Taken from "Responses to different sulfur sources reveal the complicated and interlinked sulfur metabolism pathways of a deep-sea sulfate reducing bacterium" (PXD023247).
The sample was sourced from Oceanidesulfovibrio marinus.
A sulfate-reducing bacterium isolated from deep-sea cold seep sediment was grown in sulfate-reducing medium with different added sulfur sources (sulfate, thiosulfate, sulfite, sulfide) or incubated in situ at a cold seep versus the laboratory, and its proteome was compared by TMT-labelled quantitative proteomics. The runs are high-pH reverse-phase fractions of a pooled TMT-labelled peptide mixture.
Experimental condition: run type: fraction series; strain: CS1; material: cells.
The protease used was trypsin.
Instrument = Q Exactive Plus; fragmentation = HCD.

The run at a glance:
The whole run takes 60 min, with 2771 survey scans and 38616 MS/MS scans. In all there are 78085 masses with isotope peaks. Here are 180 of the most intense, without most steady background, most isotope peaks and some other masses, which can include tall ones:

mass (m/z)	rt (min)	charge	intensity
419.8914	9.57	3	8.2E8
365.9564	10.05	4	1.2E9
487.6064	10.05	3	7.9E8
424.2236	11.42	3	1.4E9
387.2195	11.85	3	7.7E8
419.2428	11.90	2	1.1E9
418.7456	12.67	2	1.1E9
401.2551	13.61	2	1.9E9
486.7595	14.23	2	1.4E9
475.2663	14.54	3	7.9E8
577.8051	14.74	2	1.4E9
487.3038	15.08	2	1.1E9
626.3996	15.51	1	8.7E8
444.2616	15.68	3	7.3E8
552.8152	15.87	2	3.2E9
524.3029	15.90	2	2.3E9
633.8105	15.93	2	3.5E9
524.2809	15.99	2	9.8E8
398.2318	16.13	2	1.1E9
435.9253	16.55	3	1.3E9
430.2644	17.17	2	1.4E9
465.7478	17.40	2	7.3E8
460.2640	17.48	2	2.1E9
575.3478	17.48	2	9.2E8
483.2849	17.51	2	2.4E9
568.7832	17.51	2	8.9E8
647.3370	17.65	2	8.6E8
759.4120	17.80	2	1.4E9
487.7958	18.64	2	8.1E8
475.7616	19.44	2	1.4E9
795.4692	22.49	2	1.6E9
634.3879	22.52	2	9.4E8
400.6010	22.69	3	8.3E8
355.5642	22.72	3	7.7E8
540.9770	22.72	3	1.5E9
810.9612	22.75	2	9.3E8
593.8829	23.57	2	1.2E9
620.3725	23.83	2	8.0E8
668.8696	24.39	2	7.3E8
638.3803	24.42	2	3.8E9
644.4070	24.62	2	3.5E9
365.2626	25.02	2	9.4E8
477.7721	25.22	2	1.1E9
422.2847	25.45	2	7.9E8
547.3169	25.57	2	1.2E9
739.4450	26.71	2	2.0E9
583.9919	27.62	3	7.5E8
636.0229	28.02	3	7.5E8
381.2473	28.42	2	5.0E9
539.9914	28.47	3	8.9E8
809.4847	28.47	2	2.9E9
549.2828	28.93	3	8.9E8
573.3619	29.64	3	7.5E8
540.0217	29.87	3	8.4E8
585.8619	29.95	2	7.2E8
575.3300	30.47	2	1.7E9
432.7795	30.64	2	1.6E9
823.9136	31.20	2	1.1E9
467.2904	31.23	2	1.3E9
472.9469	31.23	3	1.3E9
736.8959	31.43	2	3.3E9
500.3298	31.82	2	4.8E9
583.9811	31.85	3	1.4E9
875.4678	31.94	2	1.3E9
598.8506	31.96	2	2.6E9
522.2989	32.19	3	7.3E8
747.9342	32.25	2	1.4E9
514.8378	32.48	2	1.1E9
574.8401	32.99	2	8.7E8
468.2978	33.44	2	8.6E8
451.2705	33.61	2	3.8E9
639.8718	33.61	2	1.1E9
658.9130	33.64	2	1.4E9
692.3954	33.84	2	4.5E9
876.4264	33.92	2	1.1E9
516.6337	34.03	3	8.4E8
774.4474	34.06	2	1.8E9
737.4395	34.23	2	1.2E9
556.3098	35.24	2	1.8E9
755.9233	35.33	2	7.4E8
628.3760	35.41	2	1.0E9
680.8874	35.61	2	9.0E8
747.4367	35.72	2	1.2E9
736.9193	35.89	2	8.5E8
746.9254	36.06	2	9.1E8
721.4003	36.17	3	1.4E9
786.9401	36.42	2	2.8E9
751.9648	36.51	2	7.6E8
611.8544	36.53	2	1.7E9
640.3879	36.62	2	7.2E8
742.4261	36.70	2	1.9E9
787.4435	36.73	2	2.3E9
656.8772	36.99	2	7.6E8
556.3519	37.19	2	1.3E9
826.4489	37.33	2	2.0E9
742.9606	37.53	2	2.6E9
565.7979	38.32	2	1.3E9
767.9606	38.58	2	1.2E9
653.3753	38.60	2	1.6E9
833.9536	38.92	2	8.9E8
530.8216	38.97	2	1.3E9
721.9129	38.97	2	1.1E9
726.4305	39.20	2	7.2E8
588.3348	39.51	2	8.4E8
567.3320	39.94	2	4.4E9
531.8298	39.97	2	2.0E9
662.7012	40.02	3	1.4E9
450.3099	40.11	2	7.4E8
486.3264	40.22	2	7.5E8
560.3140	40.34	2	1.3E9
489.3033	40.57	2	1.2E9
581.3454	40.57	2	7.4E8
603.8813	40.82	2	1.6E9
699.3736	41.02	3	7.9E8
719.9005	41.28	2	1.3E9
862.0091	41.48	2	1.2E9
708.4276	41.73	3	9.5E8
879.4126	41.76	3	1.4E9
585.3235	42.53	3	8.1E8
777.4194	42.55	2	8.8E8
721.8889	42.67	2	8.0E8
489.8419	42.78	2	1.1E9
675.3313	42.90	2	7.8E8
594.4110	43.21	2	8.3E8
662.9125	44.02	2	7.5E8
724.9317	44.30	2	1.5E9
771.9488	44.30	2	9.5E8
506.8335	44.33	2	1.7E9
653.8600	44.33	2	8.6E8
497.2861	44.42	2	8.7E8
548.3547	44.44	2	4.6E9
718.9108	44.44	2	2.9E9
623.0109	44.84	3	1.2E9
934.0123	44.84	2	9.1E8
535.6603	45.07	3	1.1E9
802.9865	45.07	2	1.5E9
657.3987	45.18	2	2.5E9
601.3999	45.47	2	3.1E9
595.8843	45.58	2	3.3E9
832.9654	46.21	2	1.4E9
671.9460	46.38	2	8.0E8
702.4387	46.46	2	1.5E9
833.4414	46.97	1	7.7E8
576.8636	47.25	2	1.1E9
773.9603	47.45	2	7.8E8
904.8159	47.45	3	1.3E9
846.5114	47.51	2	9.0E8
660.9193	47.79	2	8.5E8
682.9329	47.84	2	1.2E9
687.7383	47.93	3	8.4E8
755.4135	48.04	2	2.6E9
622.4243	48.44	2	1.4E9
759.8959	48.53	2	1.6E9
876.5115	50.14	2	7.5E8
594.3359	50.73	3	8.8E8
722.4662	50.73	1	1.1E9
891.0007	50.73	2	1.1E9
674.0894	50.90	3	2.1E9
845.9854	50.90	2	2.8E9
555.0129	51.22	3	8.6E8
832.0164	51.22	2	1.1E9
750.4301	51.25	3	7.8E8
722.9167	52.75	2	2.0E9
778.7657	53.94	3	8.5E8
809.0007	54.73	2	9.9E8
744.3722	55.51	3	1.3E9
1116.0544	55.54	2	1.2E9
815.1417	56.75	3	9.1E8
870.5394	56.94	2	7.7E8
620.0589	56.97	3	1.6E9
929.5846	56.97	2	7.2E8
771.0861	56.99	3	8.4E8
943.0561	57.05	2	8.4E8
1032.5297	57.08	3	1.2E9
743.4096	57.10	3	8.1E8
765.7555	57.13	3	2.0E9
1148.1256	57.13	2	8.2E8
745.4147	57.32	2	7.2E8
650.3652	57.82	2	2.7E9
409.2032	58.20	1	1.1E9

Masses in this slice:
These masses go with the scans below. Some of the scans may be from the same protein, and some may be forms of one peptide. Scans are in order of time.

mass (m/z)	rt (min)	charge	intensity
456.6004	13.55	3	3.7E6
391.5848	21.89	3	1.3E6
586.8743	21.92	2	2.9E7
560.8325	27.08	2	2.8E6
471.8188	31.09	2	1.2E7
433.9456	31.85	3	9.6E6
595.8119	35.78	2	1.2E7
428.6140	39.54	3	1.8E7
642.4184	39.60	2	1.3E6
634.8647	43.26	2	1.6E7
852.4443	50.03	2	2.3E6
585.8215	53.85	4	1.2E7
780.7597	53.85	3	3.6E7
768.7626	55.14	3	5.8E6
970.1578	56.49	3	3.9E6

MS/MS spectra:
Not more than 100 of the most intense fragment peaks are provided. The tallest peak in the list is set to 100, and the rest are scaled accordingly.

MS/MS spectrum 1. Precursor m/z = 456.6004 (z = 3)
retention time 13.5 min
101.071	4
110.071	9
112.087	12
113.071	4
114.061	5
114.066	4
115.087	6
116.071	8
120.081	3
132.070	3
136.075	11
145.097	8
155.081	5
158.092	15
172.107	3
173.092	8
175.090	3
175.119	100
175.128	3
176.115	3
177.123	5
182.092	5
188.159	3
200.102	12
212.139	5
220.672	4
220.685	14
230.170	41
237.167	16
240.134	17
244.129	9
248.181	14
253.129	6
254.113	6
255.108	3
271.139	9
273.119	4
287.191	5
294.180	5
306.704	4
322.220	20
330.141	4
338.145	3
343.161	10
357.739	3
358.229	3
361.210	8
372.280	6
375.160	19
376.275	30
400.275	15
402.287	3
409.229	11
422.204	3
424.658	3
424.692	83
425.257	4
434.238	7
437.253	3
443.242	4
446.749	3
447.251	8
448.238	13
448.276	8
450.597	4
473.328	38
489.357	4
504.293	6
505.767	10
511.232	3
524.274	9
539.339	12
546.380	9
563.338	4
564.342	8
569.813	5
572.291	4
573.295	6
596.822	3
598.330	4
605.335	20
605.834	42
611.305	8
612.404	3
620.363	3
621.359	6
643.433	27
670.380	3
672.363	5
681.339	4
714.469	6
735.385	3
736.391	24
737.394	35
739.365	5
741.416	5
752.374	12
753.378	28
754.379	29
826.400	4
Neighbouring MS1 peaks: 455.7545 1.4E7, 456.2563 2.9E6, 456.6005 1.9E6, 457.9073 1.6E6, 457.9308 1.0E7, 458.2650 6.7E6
Leading candidate: (tmt)-MYSQRPK(tmt)
Conf.: 90%
Assignments: imm. Q at 101.071 | imm. R-NH3 at 112.087 | imm. Y at 136.075 | tag ion at 230.170 | y2++ at 237.167 | y3-NH3++ at 306.704 | b1 at 361.210 | y1 at 376.275 | b5++ at 448.238 | precursor-H2O+++ at 450.597 | y2 at 473.328 | y6++ at 504.293 | b2 at 524.274 | b3 at 611.305 | y3-NH3 at 612.404 | b4 at 739.365

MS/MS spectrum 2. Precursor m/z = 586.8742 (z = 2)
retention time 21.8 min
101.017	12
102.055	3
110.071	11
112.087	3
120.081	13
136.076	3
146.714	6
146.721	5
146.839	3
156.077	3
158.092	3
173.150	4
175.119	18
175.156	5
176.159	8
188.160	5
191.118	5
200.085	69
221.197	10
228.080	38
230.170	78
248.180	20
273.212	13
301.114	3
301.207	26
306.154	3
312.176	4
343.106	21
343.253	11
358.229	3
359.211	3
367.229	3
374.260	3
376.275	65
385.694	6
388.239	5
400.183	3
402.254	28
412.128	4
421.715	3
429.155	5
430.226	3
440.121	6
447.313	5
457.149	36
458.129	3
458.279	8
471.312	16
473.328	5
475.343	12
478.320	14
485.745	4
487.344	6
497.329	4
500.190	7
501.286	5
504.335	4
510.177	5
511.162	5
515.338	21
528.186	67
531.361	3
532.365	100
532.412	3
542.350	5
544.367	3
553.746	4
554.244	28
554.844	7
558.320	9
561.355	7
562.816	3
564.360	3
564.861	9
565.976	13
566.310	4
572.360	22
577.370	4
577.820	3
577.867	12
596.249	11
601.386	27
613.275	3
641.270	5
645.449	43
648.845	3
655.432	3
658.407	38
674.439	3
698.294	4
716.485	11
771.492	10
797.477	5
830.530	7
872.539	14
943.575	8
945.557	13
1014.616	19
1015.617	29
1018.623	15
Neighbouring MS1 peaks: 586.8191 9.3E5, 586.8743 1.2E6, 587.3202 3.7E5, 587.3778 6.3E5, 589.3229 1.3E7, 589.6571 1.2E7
Leading candidate: (tmt)-ATLGPGAK(tmt)
Conf.: 99%
Assignments: tag ion at 230.170 | a1 at 273.212 | b1 at 301.207 | a2 at 374.260 | y1 at 376.275 | b2 at 402.254 | y2 at 447.313 | a3 at 487.344 | b3-H2O at 497.329 | y3 at 504.335 | b3 at 515.338 | a4 at 544.367 | b4 at 572.360 | precursor-H2O++ at 577.867 | y4 at 601.386 | y5 at 658.407 | y6 at 771.492 | b7 at 797.477 | y7 at 872.539

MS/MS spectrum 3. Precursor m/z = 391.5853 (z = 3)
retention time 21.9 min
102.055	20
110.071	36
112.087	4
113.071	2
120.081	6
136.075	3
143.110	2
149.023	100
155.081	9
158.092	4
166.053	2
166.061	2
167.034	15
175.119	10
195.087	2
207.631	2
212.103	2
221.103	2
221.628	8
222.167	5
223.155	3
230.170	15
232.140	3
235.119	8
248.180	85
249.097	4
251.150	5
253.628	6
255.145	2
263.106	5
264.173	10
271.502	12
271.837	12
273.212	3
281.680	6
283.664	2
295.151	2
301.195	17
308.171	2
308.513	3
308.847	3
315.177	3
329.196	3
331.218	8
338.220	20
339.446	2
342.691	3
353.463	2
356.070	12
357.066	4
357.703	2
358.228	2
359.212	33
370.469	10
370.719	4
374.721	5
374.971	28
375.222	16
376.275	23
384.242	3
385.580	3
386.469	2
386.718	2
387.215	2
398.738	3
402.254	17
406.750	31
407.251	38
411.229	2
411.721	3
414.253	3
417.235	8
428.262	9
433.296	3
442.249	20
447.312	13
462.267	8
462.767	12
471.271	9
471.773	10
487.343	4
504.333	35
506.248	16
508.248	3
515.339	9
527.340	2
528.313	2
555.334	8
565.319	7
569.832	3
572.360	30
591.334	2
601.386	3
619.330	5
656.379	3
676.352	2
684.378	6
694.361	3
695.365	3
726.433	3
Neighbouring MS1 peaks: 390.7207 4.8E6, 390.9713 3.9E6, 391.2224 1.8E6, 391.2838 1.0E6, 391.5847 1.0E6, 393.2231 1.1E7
Same neutral mass as scan 2, in a different charge state and at about the same time. Recurring here: scan 2's b2, b3, b4, y1, y2, y3 and y4.
Leading candidate: (tmt)-ATLGPGAK(tmt)
Conf.: 98%
Assignments: tag ion at 230.170 | a1 at 273.212 | y4++ at 301.195 | y1 at 376.275 | b2-H2O at 384.242 | precursor-H2O+++ at 385.580 | b2 at 402.254 | y7-NH3++ at 428.262 | y2 at 447.312 | a3 at 487.343 | y3 at 504.333 | b3 at 515.339 | b4 at 572.360 | y4 at 601.386 | b6 at 726.433

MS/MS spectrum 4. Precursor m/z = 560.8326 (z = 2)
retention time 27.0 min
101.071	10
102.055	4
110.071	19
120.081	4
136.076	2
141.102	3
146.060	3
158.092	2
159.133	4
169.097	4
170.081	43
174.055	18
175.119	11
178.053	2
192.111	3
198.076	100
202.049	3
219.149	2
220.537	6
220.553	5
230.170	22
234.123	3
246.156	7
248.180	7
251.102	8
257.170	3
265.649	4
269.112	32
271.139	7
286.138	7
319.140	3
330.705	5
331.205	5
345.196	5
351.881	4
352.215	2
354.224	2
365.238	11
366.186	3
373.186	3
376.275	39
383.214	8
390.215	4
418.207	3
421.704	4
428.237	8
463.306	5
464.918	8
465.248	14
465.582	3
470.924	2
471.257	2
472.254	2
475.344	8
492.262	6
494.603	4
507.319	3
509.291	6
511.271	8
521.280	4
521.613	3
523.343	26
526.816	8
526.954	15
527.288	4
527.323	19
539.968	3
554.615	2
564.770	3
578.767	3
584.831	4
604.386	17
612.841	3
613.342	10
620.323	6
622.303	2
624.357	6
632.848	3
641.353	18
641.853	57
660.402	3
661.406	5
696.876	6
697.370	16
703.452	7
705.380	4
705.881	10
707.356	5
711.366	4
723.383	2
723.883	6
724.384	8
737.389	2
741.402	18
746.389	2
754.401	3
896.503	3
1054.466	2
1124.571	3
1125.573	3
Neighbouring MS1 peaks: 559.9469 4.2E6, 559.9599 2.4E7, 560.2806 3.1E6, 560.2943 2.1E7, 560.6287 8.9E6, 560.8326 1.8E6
Leading candidate: VGNFVEVK(tmt)
Conf.: 65%
Also possible: none of these, 35%
Assignments: imm. E at 102.055 | imm. F at 120.081 | tag ion at 230.170 | b3 at 271.139 | y1 at 376.275 | a4 at 390.215 | b4 at 418.207 | y2 at 475.344 | y3 at 604.386 | y4 at 703.452

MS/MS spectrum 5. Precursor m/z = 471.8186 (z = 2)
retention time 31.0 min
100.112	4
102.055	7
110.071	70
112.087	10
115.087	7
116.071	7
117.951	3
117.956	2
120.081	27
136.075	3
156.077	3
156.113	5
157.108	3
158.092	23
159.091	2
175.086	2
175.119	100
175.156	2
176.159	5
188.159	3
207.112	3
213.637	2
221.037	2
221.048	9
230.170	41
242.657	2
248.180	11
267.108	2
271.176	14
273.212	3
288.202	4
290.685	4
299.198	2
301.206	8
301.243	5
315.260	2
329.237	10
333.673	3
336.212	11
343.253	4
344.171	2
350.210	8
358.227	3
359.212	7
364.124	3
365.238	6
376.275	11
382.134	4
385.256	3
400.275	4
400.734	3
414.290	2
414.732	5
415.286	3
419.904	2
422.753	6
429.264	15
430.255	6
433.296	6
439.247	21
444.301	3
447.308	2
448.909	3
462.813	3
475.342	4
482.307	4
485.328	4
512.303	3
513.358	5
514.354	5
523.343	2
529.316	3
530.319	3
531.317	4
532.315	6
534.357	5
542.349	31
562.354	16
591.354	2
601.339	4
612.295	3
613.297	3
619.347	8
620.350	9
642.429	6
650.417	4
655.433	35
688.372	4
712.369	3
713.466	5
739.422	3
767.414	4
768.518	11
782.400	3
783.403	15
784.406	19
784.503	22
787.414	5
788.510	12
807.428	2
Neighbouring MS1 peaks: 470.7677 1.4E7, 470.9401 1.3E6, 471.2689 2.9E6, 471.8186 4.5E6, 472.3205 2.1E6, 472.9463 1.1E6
Leading candidate: (tmt)-AIAGILR
Conf.: 70%
Also possible: none of these, 30%
Assignments: imm. R-NH3 at 112.087 | y1-H2O at 157.108 | y1-NH3 at 158.092 | y1 at 175.119 | tag ion at 230.170 | y2-NH3 at 271.176 | a1 at 273.212 | y2 at 288.202 | b1 at 301.206 | b2 at 414.290 | precursor-H2O++ at 462.813 | b3 at 485.328 | a4 at 514.354 | b4 at 542.349 | y6 at 642.429 | b5 at 655.433 | b6 at 768.518

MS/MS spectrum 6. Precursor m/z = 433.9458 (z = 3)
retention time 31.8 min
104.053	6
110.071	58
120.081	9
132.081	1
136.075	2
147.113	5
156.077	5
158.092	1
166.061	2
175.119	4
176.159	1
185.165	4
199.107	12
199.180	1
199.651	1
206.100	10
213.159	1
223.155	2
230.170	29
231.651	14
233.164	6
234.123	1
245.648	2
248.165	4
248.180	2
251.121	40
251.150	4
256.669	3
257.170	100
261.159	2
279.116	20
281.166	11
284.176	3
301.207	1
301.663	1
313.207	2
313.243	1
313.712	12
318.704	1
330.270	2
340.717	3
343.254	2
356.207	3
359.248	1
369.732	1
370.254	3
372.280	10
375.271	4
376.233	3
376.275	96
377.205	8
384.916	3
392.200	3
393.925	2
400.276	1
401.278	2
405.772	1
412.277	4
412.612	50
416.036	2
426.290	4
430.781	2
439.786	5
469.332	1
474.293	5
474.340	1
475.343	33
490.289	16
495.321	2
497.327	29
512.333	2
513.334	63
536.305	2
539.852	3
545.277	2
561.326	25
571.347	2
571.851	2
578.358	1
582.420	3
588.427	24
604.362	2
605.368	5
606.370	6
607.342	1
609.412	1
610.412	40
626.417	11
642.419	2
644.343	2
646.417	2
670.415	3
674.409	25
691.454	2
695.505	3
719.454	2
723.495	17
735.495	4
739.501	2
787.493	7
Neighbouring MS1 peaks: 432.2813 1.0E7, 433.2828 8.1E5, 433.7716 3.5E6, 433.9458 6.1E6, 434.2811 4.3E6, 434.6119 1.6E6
Leading candidate: (tmt)-M(ox)IALLHK(tmt)
Conf.: 99%
Assignments: imm. M at 104.053 | imm. H at 110.071 | internal-LH-CO at 223.155 | tag ion at 230.170 | internal-LH at 251.150 | y2++ at 257.170 | y3++ at 313.712 | y1-NH3 at 359.248 | y4++ at 370.254 | y1 at 376.275 | b1 at 377.205 | y5++ at 405.772 | precursor-CH4SO+++ at 412.612 | b2-CH4SO at 426.290 | b2 at 490.289 | y2-H2O at 495.321 | b3-CH4SO at 497.327 | y2 at 513.334 | b3 at 561.326 | b4-CH4SO at 610.412 | y3 at 626.417 | a4 at 646.417 | b4 at 674.409 | b5-CH4SO at 723.495 | y4 at 739.501 | b5 at 787.493

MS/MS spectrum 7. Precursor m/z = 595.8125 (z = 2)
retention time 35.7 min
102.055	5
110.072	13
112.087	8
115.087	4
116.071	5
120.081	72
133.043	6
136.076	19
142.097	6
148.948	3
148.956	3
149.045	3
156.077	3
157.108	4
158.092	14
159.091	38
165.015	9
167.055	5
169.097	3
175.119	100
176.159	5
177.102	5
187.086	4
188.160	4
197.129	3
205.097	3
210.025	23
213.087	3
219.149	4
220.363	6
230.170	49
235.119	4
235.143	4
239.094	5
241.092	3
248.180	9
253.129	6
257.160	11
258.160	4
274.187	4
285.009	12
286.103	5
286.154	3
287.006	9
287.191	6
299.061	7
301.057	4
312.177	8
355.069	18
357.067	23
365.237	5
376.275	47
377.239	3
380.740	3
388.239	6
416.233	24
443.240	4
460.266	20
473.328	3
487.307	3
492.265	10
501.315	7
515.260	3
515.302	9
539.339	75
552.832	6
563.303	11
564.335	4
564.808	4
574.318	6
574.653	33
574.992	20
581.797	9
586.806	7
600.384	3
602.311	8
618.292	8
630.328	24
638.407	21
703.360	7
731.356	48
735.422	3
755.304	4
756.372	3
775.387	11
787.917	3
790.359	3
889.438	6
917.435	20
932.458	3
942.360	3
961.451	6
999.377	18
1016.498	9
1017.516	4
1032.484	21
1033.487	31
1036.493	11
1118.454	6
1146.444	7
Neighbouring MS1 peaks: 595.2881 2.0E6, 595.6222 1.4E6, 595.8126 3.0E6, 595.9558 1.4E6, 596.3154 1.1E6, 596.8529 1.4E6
Leading candidate: (tmt)-GEWEWVR
Conf.: 99%
Assignments: imm. E at 102.055 | imm. R-NH3 at 112.087 | y1-H2O at 157.108 | y1-NH3 at 158.092 | imm. W at 159.091 | y1 at 175.119 | tag ion at 230.170 | y2-NH3 at 257.160 | y2 at 274.187 | y4-H2O++ at 286.154 | b1 at 287.191 | a2 at 388.239 | b2 at 416.233 | y3-NH3 at 443.240 | y3 at 460.266 | a3 at 574.318 | precursor-H2O++ at 586.806 | b3 at 602.311 | a4 at 703.360 | b4 at 731.356 | y5 at 775.387 | a5 at 889.438 | b5 at 917.435 | b6 at 1016.498

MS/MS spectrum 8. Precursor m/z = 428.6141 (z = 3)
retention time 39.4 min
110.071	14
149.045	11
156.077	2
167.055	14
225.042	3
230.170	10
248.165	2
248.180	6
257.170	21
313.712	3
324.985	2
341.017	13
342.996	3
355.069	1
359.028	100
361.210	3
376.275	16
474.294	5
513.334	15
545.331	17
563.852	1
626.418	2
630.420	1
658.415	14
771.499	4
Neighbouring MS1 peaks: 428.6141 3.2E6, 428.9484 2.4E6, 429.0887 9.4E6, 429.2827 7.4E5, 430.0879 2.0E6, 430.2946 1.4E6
Relative to scan 6, the neutral mass is about 16.00 Da lighter. The peaks in common include scan 6's y1, y2, y2++, y3 and y3++. Shifted by that mass: that scan's b1 to 361.210, b2 to 474.294, b3 to 545.331, b4 to 658.415, b5 to 771.499.
Leading candidate: (tmt)-MIALLHK(tmt)
Conf.: 99%
Assignments: imm. H at 110.071 | tag ion at 230.170 | y2++ at 257.170 | y3++ at 313.712 | b1 at 361.210 | y1 at 376.275 | b2 at 474.294 | y2 at 513.334 | b3 at 545.331 | y3 at 626.418 | a4 at 630.420 | b4 at 658.415 | b5 at 771.499

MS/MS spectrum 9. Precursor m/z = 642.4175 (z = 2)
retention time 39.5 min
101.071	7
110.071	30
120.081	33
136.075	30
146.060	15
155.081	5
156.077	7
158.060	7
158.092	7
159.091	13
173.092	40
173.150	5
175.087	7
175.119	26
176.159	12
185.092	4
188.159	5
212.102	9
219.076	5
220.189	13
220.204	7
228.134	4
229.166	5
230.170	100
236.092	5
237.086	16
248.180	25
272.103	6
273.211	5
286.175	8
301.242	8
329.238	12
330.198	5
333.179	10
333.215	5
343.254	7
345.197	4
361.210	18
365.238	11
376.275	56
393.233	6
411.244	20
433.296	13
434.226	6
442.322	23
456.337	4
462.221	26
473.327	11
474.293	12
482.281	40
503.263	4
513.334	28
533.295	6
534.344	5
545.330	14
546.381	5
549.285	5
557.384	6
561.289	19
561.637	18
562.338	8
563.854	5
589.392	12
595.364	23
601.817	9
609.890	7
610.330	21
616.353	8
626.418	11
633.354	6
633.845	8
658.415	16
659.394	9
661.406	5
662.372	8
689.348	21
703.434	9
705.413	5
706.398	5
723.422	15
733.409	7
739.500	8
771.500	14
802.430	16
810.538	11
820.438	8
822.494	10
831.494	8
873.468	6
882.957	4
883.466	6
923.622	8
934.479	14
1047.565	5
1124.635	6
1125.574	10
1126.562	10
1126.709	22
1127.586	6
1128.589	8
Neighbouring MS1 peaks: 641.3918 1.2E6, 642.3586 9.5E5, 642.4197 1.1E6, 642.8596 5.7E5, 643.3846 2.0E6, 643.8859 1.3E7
Same neutral mass as scan 8, in a different charge state and at about the same time. Recurring here: scan 8's b1, b2, b3, b4, b5, y1, y2 and y3.
Leading candidate: (tmt)-MIALLHK(tmt)
Conf.: 99%
Assignments: imm. H at 110.071 | tag ion at 230.170 | a1 at 333.215 | b1 at 361.210 | y1 at 376.275 | b2 at 474.293 | y2 at 513.334 | b3 at 545.330 | y3 at 626.418 | b4 at 658.415 | y4 at 739.500 | b5 at 771.500 | y5 at 810.538 | y6 at 923.622

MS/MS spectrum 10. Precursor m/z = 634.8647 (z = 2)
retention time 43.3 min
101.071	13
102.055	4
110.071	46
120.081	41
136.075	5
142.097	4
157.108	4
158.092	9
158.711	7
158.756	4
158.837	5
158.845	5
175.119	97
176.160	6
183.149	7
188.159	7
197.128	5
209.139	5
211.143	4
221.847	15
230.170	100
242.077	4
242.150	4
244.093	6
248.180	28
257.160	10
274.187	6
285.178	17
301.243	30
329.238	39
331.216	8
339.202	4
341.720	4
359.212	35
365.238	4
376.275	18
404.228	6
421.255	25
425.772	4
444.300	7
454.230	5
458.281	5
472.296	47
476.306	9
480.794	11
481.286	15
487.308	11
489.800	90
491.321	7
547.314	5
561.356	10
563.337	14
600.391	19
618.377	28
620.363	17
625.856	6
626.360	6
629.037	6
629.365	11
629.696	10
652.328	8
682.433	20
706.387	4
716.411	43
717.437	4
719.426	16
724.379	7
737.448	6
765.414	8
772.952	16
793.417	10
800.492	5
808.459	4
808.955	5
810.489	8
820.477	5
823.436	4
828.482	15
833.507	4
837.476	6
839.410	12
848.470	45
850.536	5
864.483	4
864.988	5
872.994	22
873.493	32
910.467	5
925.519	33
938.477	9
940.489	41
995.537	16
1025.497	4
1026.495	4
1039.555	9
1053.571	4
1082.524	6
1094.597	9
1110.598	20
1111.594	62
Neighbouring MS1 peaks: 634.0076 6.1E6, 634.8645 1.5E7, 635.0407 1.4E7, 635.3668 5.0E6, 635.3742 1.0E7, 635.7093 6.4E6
Leading candidate: (tmt)-VFSGVEFVR
Conf.: 99%
Assignments: imm. E at 102.055 | imm. F at 120.081 | y1-H2O at 157.108 | y1-NH3 at 158.092 | y1 at 175.119 | tag ion at 230.170 | y2-NH3 at 257.160 | y2 at 274.187 | a1 at 301.243 | b1 at 329.238 | y3-NH3 at 404.228 | y3 at 421.255 | b2 at 476.306 | b3 at 563.337 | b4 at 620.363 | precursor-H2O++ at 625.856 | precursor-H2O++ isotope at 626.360 | y6 at 706.387 | b5 at 719.426 | y7 at 793.417 | a6 at 820.477 | b6 at 848.470 | y8 at 940.489 | b7 at 995.537 | b8 at 1094.597

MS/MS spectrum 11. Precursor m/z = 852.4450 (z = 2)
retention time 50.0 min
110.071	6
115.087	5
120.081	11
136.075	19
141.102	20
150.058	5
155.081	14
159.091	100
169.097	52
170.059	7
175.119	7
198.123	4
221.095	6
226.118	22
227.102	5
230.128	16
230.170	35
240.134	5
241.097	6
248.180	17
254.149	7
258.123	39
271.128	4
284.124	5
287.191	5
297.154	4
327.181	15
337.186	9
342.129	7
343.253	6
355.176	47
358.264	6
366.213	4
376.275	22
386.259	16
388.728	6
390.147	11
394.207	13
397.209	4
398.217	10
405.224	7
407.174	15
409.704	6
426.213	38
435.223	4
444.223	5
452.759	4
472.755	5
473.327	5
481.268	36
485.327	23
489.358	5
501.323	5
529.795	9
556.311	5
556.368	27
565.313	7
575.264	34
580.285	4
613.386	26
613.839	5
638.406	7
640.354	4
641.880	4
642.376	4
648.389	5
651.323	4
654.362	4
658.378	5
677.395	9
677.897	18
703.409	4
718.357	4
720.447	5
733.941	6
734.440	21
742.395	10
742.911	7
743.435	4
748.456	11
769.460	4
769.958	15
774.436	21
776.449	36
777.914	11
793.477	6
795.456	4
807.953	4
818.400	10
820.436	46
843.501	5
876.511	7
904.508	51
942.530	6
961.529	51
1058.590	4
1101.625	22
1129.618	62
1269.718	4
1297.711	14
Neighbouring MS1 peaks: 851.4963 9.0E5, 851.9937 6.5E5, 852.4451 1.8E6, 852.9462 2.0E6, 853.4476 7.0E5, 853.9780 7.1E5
Leading candidate: (tmt)-GVVAGYQGPAPAWAM
Conf.: 99%
Assignments: imm. Y at 136.075 | y1 at 150.058 | imm. W at 159.091 | y2 at 221.095 | internal-GPA at 226.118 | tag ion at 230.170 | internal-APA at 240.134 | b1 at 287.191 | internal-PAPA at 337.186 | internal-PAW at 355.176 | a2 at 358.264 | b2 at 386.259 | y3 at 407.174 | internal-APAW at 426.213 | b3 at 485.327 | b4 at 556.368 | y5 at 575.264 | b5 at 613.386 | a6 at 748.456 | b6 at 776.449 | a7 at 876.511 | b7 at 904.508 | b8 at 961.529 | b9 at 1058.590 | a10 at 1101.625 | b10 at 1129.618 | a12 at 1269.718 | b12 at 1297.711

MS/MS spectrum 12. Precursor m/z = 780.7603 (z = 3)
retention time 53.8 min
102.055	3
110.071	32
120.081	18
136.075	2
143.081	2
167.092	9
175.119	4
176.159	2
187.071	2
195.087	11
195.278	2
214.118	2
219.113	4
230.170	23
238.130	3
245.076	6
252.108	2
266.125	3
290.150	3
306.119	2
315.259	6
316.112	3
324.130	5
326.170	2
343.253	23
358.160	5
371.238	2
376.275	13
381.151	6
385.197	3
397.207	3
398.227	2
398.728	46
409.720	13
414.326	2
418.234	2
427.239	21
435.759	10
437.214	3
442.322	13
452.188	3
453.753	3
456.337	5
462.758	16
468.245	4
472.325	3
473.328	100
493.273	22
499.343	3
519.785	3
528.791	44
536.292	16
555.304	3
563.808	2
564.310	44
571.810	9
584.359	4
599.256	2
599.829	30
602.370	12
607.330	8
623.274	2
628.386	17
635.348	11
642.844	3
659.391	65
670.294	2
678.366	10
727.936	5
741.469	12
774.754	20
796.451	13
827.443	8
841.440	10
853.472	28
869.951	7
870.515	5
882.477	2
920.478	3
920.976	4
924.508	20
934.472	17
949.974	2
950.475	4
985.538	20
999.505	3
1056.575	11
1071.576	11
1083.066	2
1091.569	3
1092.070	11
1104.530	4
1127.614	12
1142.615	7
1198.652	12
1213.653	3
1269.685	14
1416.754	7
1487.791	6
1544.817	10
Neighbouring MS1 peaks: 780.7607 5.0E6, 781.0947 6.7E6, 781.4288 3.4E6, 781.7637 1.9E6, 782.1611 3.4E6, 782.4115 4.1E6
Leading candidate: (tmt)-LVGELEDAAAAFAGHGEPK(tmt)
Conf.: 99%
Assignments: imm. E at 102.055 | imm. H at 110.071 | imm. F at 120.081 | internal-AA at 143.081 | internal-GH-CO at 167.092 | internal-GE at 187.071 | internal-GH at 195.087 | internal-AAA at 214.118 | internal-AF at 219.113 | tag ion at 230.170 | internal-ED at 245.076 | internal-GHG at 252.108 | internal-AGH at 266.125 | internal-AAF at 290.150 | internal-HGE-H2O at 306.119 | a1 at 315.259 | internal-EDA at 316.112 | internal-HGE at 324.130 | b1 at 343.253 | internal-LED at 358.160 | y1 at 376.275 | internal-GHGE at 381.151 | y5++ at 398.728 | a2 at 414.326 | y6-H2O++ at 418.234 | y6++ at 427.239 | b2 at 442.322 | y7-H2O++ at 453.753 | y7++ at 462.758 | y2 at 473.328 | b3 at 499.343 | y8++ at 536.292 | y9++ at 571.810 | y3-H2O at 584.359 | y3 at 602.370 | y10++ at 607.330 | b4 at 628.386 | y11++ at 642.844 | y4 at 659.391 | y12++ at 678.366 | b5 at 741.469 | precursor-H2O+++ at 774.754 | y5 at 796.451 | b15++ at 841.440 | y6 at 853.472 | b16++ at 869.951 | b6 at 870.515 | y7 at 924.508 | b17++ at 934.472 | y17++ at 949.974 | y17++ isotope at 950.475 | b7 at 985.538 | y18++ at 999.505 | b8 at 1056.575 | y8 at 1071.576 | b9 at 1127.614 | y9 at 1142.615 | b10 at 1198.652 | y10 at 1213.653 | b11 at 1269.685 | b12 at 1416.754 | b13 at 1487.791 | b14 at 1544.817

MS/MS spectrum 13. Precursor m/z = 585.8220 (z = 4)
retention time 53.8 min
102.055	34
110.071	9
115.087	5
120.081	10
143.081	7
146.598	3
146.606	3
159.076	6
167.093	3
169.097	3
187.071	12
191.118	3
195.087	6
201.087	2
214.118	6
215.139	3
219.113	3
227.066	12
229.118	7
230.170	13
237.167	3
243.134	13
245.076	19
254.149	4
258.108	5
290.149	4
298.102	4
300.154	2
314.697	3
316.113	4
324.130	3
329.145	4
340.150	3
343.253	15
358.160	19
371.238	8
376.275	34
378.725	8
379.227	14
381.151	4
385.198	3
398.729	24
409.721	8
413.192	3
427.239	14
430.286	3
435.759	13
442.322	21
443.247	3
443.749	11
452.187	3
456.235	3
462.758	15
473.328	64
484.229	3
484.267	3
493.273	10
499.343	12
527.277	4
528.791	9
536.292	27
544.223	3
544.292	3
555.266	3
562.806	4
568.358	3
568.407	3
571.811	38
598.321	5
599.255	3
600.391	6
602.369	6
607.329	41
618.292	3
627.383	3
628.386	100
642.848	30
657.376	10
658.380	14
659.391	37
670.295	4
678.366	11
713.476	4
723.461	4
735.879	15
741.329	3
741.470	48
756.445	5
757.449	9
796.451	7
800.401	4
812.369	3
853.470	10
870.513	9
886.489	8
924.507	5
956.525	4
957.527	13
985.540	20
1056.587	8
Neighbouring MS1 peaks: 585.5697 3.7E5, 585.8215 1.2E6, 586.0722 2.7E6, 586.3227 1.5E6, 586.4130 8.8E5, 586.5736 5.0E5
The same neutral mass as scan 12, at another charge and at about the same time. The peaks in common include that scan's y6++, y7, y7++, y8++, y9++, y10++, y11++ and y12++.
Leading candidate: (tmt)-LVGELEDAAAAFAGHGEPK(tmt)
Conf.: 99%
Assignments: imm. E at 102.055 | imm. H at 110.071 | internal-AA-CO at 115.087 | imm. F at 120.081 | internal-AA at 143.081 | internal-GE-CO at 159.076 | internal-GH-CO at 167.093 | internal-GE at 187.071 | internal-AF-CO at 191.118 | internal-GH at 195.087 | internal-AAA at 214.118 | internal-EL-CO at 215.139 | internal-AF at 219.113 | internal-ED-H2O at 227.066 | tag ion at 230.170 | y2++ at 237.167 | internal-EL at 243.134 | internal-ED at 245.076 | internal-DAA at 258.108 | internal-AAF at 290.149 | internal-EDA-H2O at 298.102 | internal-GEL at 300.154 | internal-EDA at 316.113 | internal-HGE at 324.130 | internal-DAAA at 329.145 | internal-LED-H2O at 340.150 | b1 at 343.253 | internal-LED at 358.160 | y1 at 376.275 | internal-GHGE at 381.151 | y5++ at 398.729 | internal-FAGH at 413.192 | y6++ at 427.239 | b2 at 442.322 | y7++ at 462.758 | y2 at 473.328 | b3 at 499.343 | y8++ at 536.292 | y9-H2O++ at 562.806 | y9++ at 571.811 | y10-H2O++ at 598.321 | a4 at 600.391 | y3 at 602.369 | y10++ at 607.329 | b4 at 628.386 | y11++ at 642.848 | y4 at 659.391 | y12++ at 678.366 | a5 at 713.476 | b5-H2O at 723.461 | y13++ at 735.879 | b5 at 741.470 | y5 at 796.451 | y14++ at 800.401 | y6 at 853.470 | b6 at 870.513 | y7 at 924.507 | b7 at 985.540

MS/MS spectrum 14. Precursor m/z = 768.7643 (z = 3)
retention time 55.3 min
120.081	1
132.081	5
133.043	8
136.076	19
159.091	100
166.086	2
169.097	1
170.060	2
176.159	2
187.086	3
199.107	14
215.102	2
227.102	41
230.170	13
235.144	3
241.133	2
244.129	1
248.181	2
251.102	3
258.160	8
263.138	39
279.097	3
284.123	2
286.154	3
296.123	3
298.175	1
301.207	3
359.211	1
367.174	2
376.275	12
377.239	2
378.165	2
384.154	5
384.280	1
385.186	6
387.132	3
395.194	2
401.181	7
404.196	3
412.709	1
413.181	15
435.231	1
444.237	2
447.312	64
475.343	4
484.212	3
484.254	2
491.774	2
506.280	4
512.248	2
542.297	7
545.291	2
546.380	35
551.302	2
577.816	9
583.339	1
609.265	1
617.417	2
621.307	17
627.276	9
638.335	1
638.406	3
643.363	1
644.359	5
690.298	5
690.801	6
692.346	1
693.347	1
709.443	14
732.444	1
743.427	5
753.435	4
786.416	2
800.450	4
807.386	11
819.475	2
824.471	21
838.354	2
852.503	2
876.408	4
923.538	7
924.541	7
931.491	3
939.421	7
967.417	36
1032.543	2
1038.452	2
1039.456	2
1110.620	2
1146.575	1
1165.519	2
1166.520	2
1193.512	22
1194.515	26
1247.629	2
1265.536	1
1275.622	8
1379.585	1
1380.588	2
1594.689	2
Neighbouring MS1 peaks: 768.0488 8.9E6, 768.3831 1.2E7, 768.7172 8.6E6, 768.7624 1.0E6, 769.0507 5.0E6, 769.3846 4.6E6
Leading candidate: (tmt)-AADLDATLTALAESDAVAK(tmt)
Conf.: 90%
Assignments: tag ion at 230.170 | b1 at 301.207 | y1 at 376.275 | y2 at 447.312 | y3 at 546.380 | y4 at 617.417 | y5 at 732.444 | b6 at 786.416 | y6 at 819.475 | y7-NH3 at 931.491

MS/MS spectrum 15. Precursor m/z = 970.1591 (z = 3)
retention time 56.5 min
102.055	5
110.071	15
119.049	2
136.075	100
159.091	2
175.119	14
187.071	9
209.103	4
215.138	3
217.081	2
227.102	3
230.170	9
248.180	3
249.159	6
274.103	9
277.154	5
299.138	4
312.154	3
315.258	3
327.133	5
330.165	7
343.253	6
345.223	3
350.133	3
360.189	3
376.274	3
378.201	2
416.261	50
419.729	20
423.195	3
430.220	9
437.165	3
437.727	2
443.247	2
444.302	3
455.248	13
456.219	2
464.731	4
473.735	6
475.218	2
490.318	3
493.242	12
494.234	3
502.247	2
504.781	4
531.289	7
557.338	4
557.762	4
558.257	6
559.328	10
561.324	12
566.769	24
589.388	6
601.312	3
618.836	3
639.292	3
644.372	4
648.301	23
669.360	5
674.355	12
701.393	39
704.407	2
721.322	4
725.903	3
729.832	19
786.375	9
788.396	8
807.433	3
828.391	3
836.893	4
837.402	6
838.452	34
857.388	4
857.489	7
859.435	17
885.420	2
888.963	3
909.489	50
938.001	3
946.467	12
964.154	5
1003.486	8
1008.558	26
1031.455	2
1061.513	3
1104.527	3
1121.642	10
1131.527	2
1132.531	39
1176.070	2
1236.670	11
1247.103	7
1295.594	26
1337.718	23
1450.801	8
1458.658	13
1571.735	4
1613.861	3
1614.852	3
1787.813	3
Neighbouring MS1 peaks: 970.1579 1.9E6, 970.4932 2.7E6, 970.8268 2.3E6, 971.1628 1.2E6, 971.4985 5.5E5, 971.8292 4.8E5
Leading candidate: (tmt)-LTDDNASGEYYITDLVAHGLDAGLR
Conf.: 99%
Assignments: imm. E at 102.055 | imm. H at 110.071 | imm. Y at 136.075 | y1 at 175.119 | internal-GE at 187.071 | internal-AH at 209.103 | internal-IT at 215.138 | internal-TD at 217.081 | tag ion at 230.170 | internal-YI-CO at 249.159 | internal-SGE at 274.103 | internal-YI at 277.154 | internal-YY-CO at 299.138 | internal-ITD-H2O at 312.154 | a1 at 315.258 | internal-YY at 327.133 | internal-ITD at 330.165 | b1 at 343.253 | y3 at 345.223 | internal-GEY at 350.133 | internal-YIT-H2O at 360.189 | internal-YIT at 378.201 | y4 at 416.261 | y8++ at 419.729 | internal-HGLD at 423.195 | internal-SGEY at 437.165 | internal-ITDL at 443.247 | b2 at 444.302 | y9++ at 455.248 | y10++ at 504.781 | y5 at 531.289 | b3 at 559.328 | y11++ at 561.324 | y12++ at 618.836 | y6 at 644.372 | y13++ at 669.360 | b4 at 674.355 | y7 at 701.393 | y14++ at 725.903 | b5 at 788.396 | y15++ at 807.433 | y8 at 838.452 | b6 at 859.435 | y16++ at 888.963 | y9 at 909.489 | b7 at 946.467 | precursor-H2O+++ at 964.154 | b8 at 1003.486 | y10 at 1008.558 | b18++ at 1104.527 | y11 at 1121.642 | b9 at 1132.531 | y12 at 1236.670 | b21++ at 1247.103 | b10 at 1295.594 | y13 at 1337.718 | y14 at 1450.801 | b11 at 1458.658 | b12 at 1571.735 | y15 at 1613.861 | y15 isotope at 1614.852 | b14 at 1787.813

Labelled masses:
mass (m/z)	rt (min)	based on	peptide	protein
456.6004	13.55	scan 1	(tmt)-MYSQRPK(tmt)	glmU
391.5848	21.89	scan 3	(tmt)-ATLGPGAK(tmt)	glmU
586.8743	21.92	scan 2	(tmt)-ATLGPGAK(tmt)	glmU
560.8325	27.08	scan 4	VGNFVEVK(tmt) (uncertain)	glmU, if the peptide is right
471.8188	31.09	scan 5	(tmt)-AIAGILR (uncertain)	Hemerythrin-like domain-containing protein (A0ABX6NJE7), if the peptide is right
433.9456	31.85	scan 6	(tmt)-M(ox)IALLHK(tmt)	Hemerythrin-like domain-containing protein (A0ABX6NJE7)
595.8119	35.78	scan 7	(tmt)-GEWEWVR	Glycosyltransferase family 2 protein (A0ABX6NDF1)
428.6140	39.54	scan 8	(tmt)-MIALLHK(tmt)	Hemerythrin-like domain-containing protein (A0ABX6NJE7)
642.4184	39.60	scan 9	(tmt)-MIALLHK(tmt)	Hemerythrin-like domain-containing protein (A0ABX6NJE7)
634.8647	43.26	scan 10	(tmt)-VFSGVEFVR	Hemerythrin-like domain-containing protein (A0ABX6NJE7)
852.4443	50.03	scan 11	(tmt)-GVVAGYQGPAPAWAM	Glycosyltransferase family 2 protein (A0ABX6NDF1)
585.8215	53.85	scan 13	(tmt)-LVGELEDAAAAFAGHGEPK(tmt)	Hemerythrin-like domain-containing protein (A0ABX6NJE7)
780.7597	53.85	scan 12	(tmt)-LVGELEDAAAAFAGHGEPK(tmt)	Hemerythrin-like domain-containing protein (A0ABX6NJE7)
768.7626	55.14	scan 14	(tmt)-AADLDATLTALAESDAVAK(tmt)	Glycosyltransferase family 2 protein (A0ABX6NDF1)
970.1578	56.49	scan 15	(tmt)-LTDDNASGEYYITDLVAHGLDAGLR	glmU

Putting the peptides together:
- Scans 1, 2, 3 and 15: 3 peptides of Bifunctional protein GlmU (glmU, A0ABX6NH48). These scans cover residues 28-34, 200-224 and 374-381 of its 479 residues. Scan 4 may belong here too.
- Scans 6, 8, 9, 10, 12 and 13: 3 peptides of Hemerythrin-like domain-containing protein (E8L03_18430, A0ABX6NJE7). These scans cover residues 32-38, 54-62 and 107-125 of its 192 residues. Scan 5 may belong here too.
- Scans 7, 11 and 14: 3 peptides of Glycosyltransferase family 2 protein (E8L03_01170, A0ABX6NDF1). These scans cover residues 148-169 and 268-286 of its 563 residues.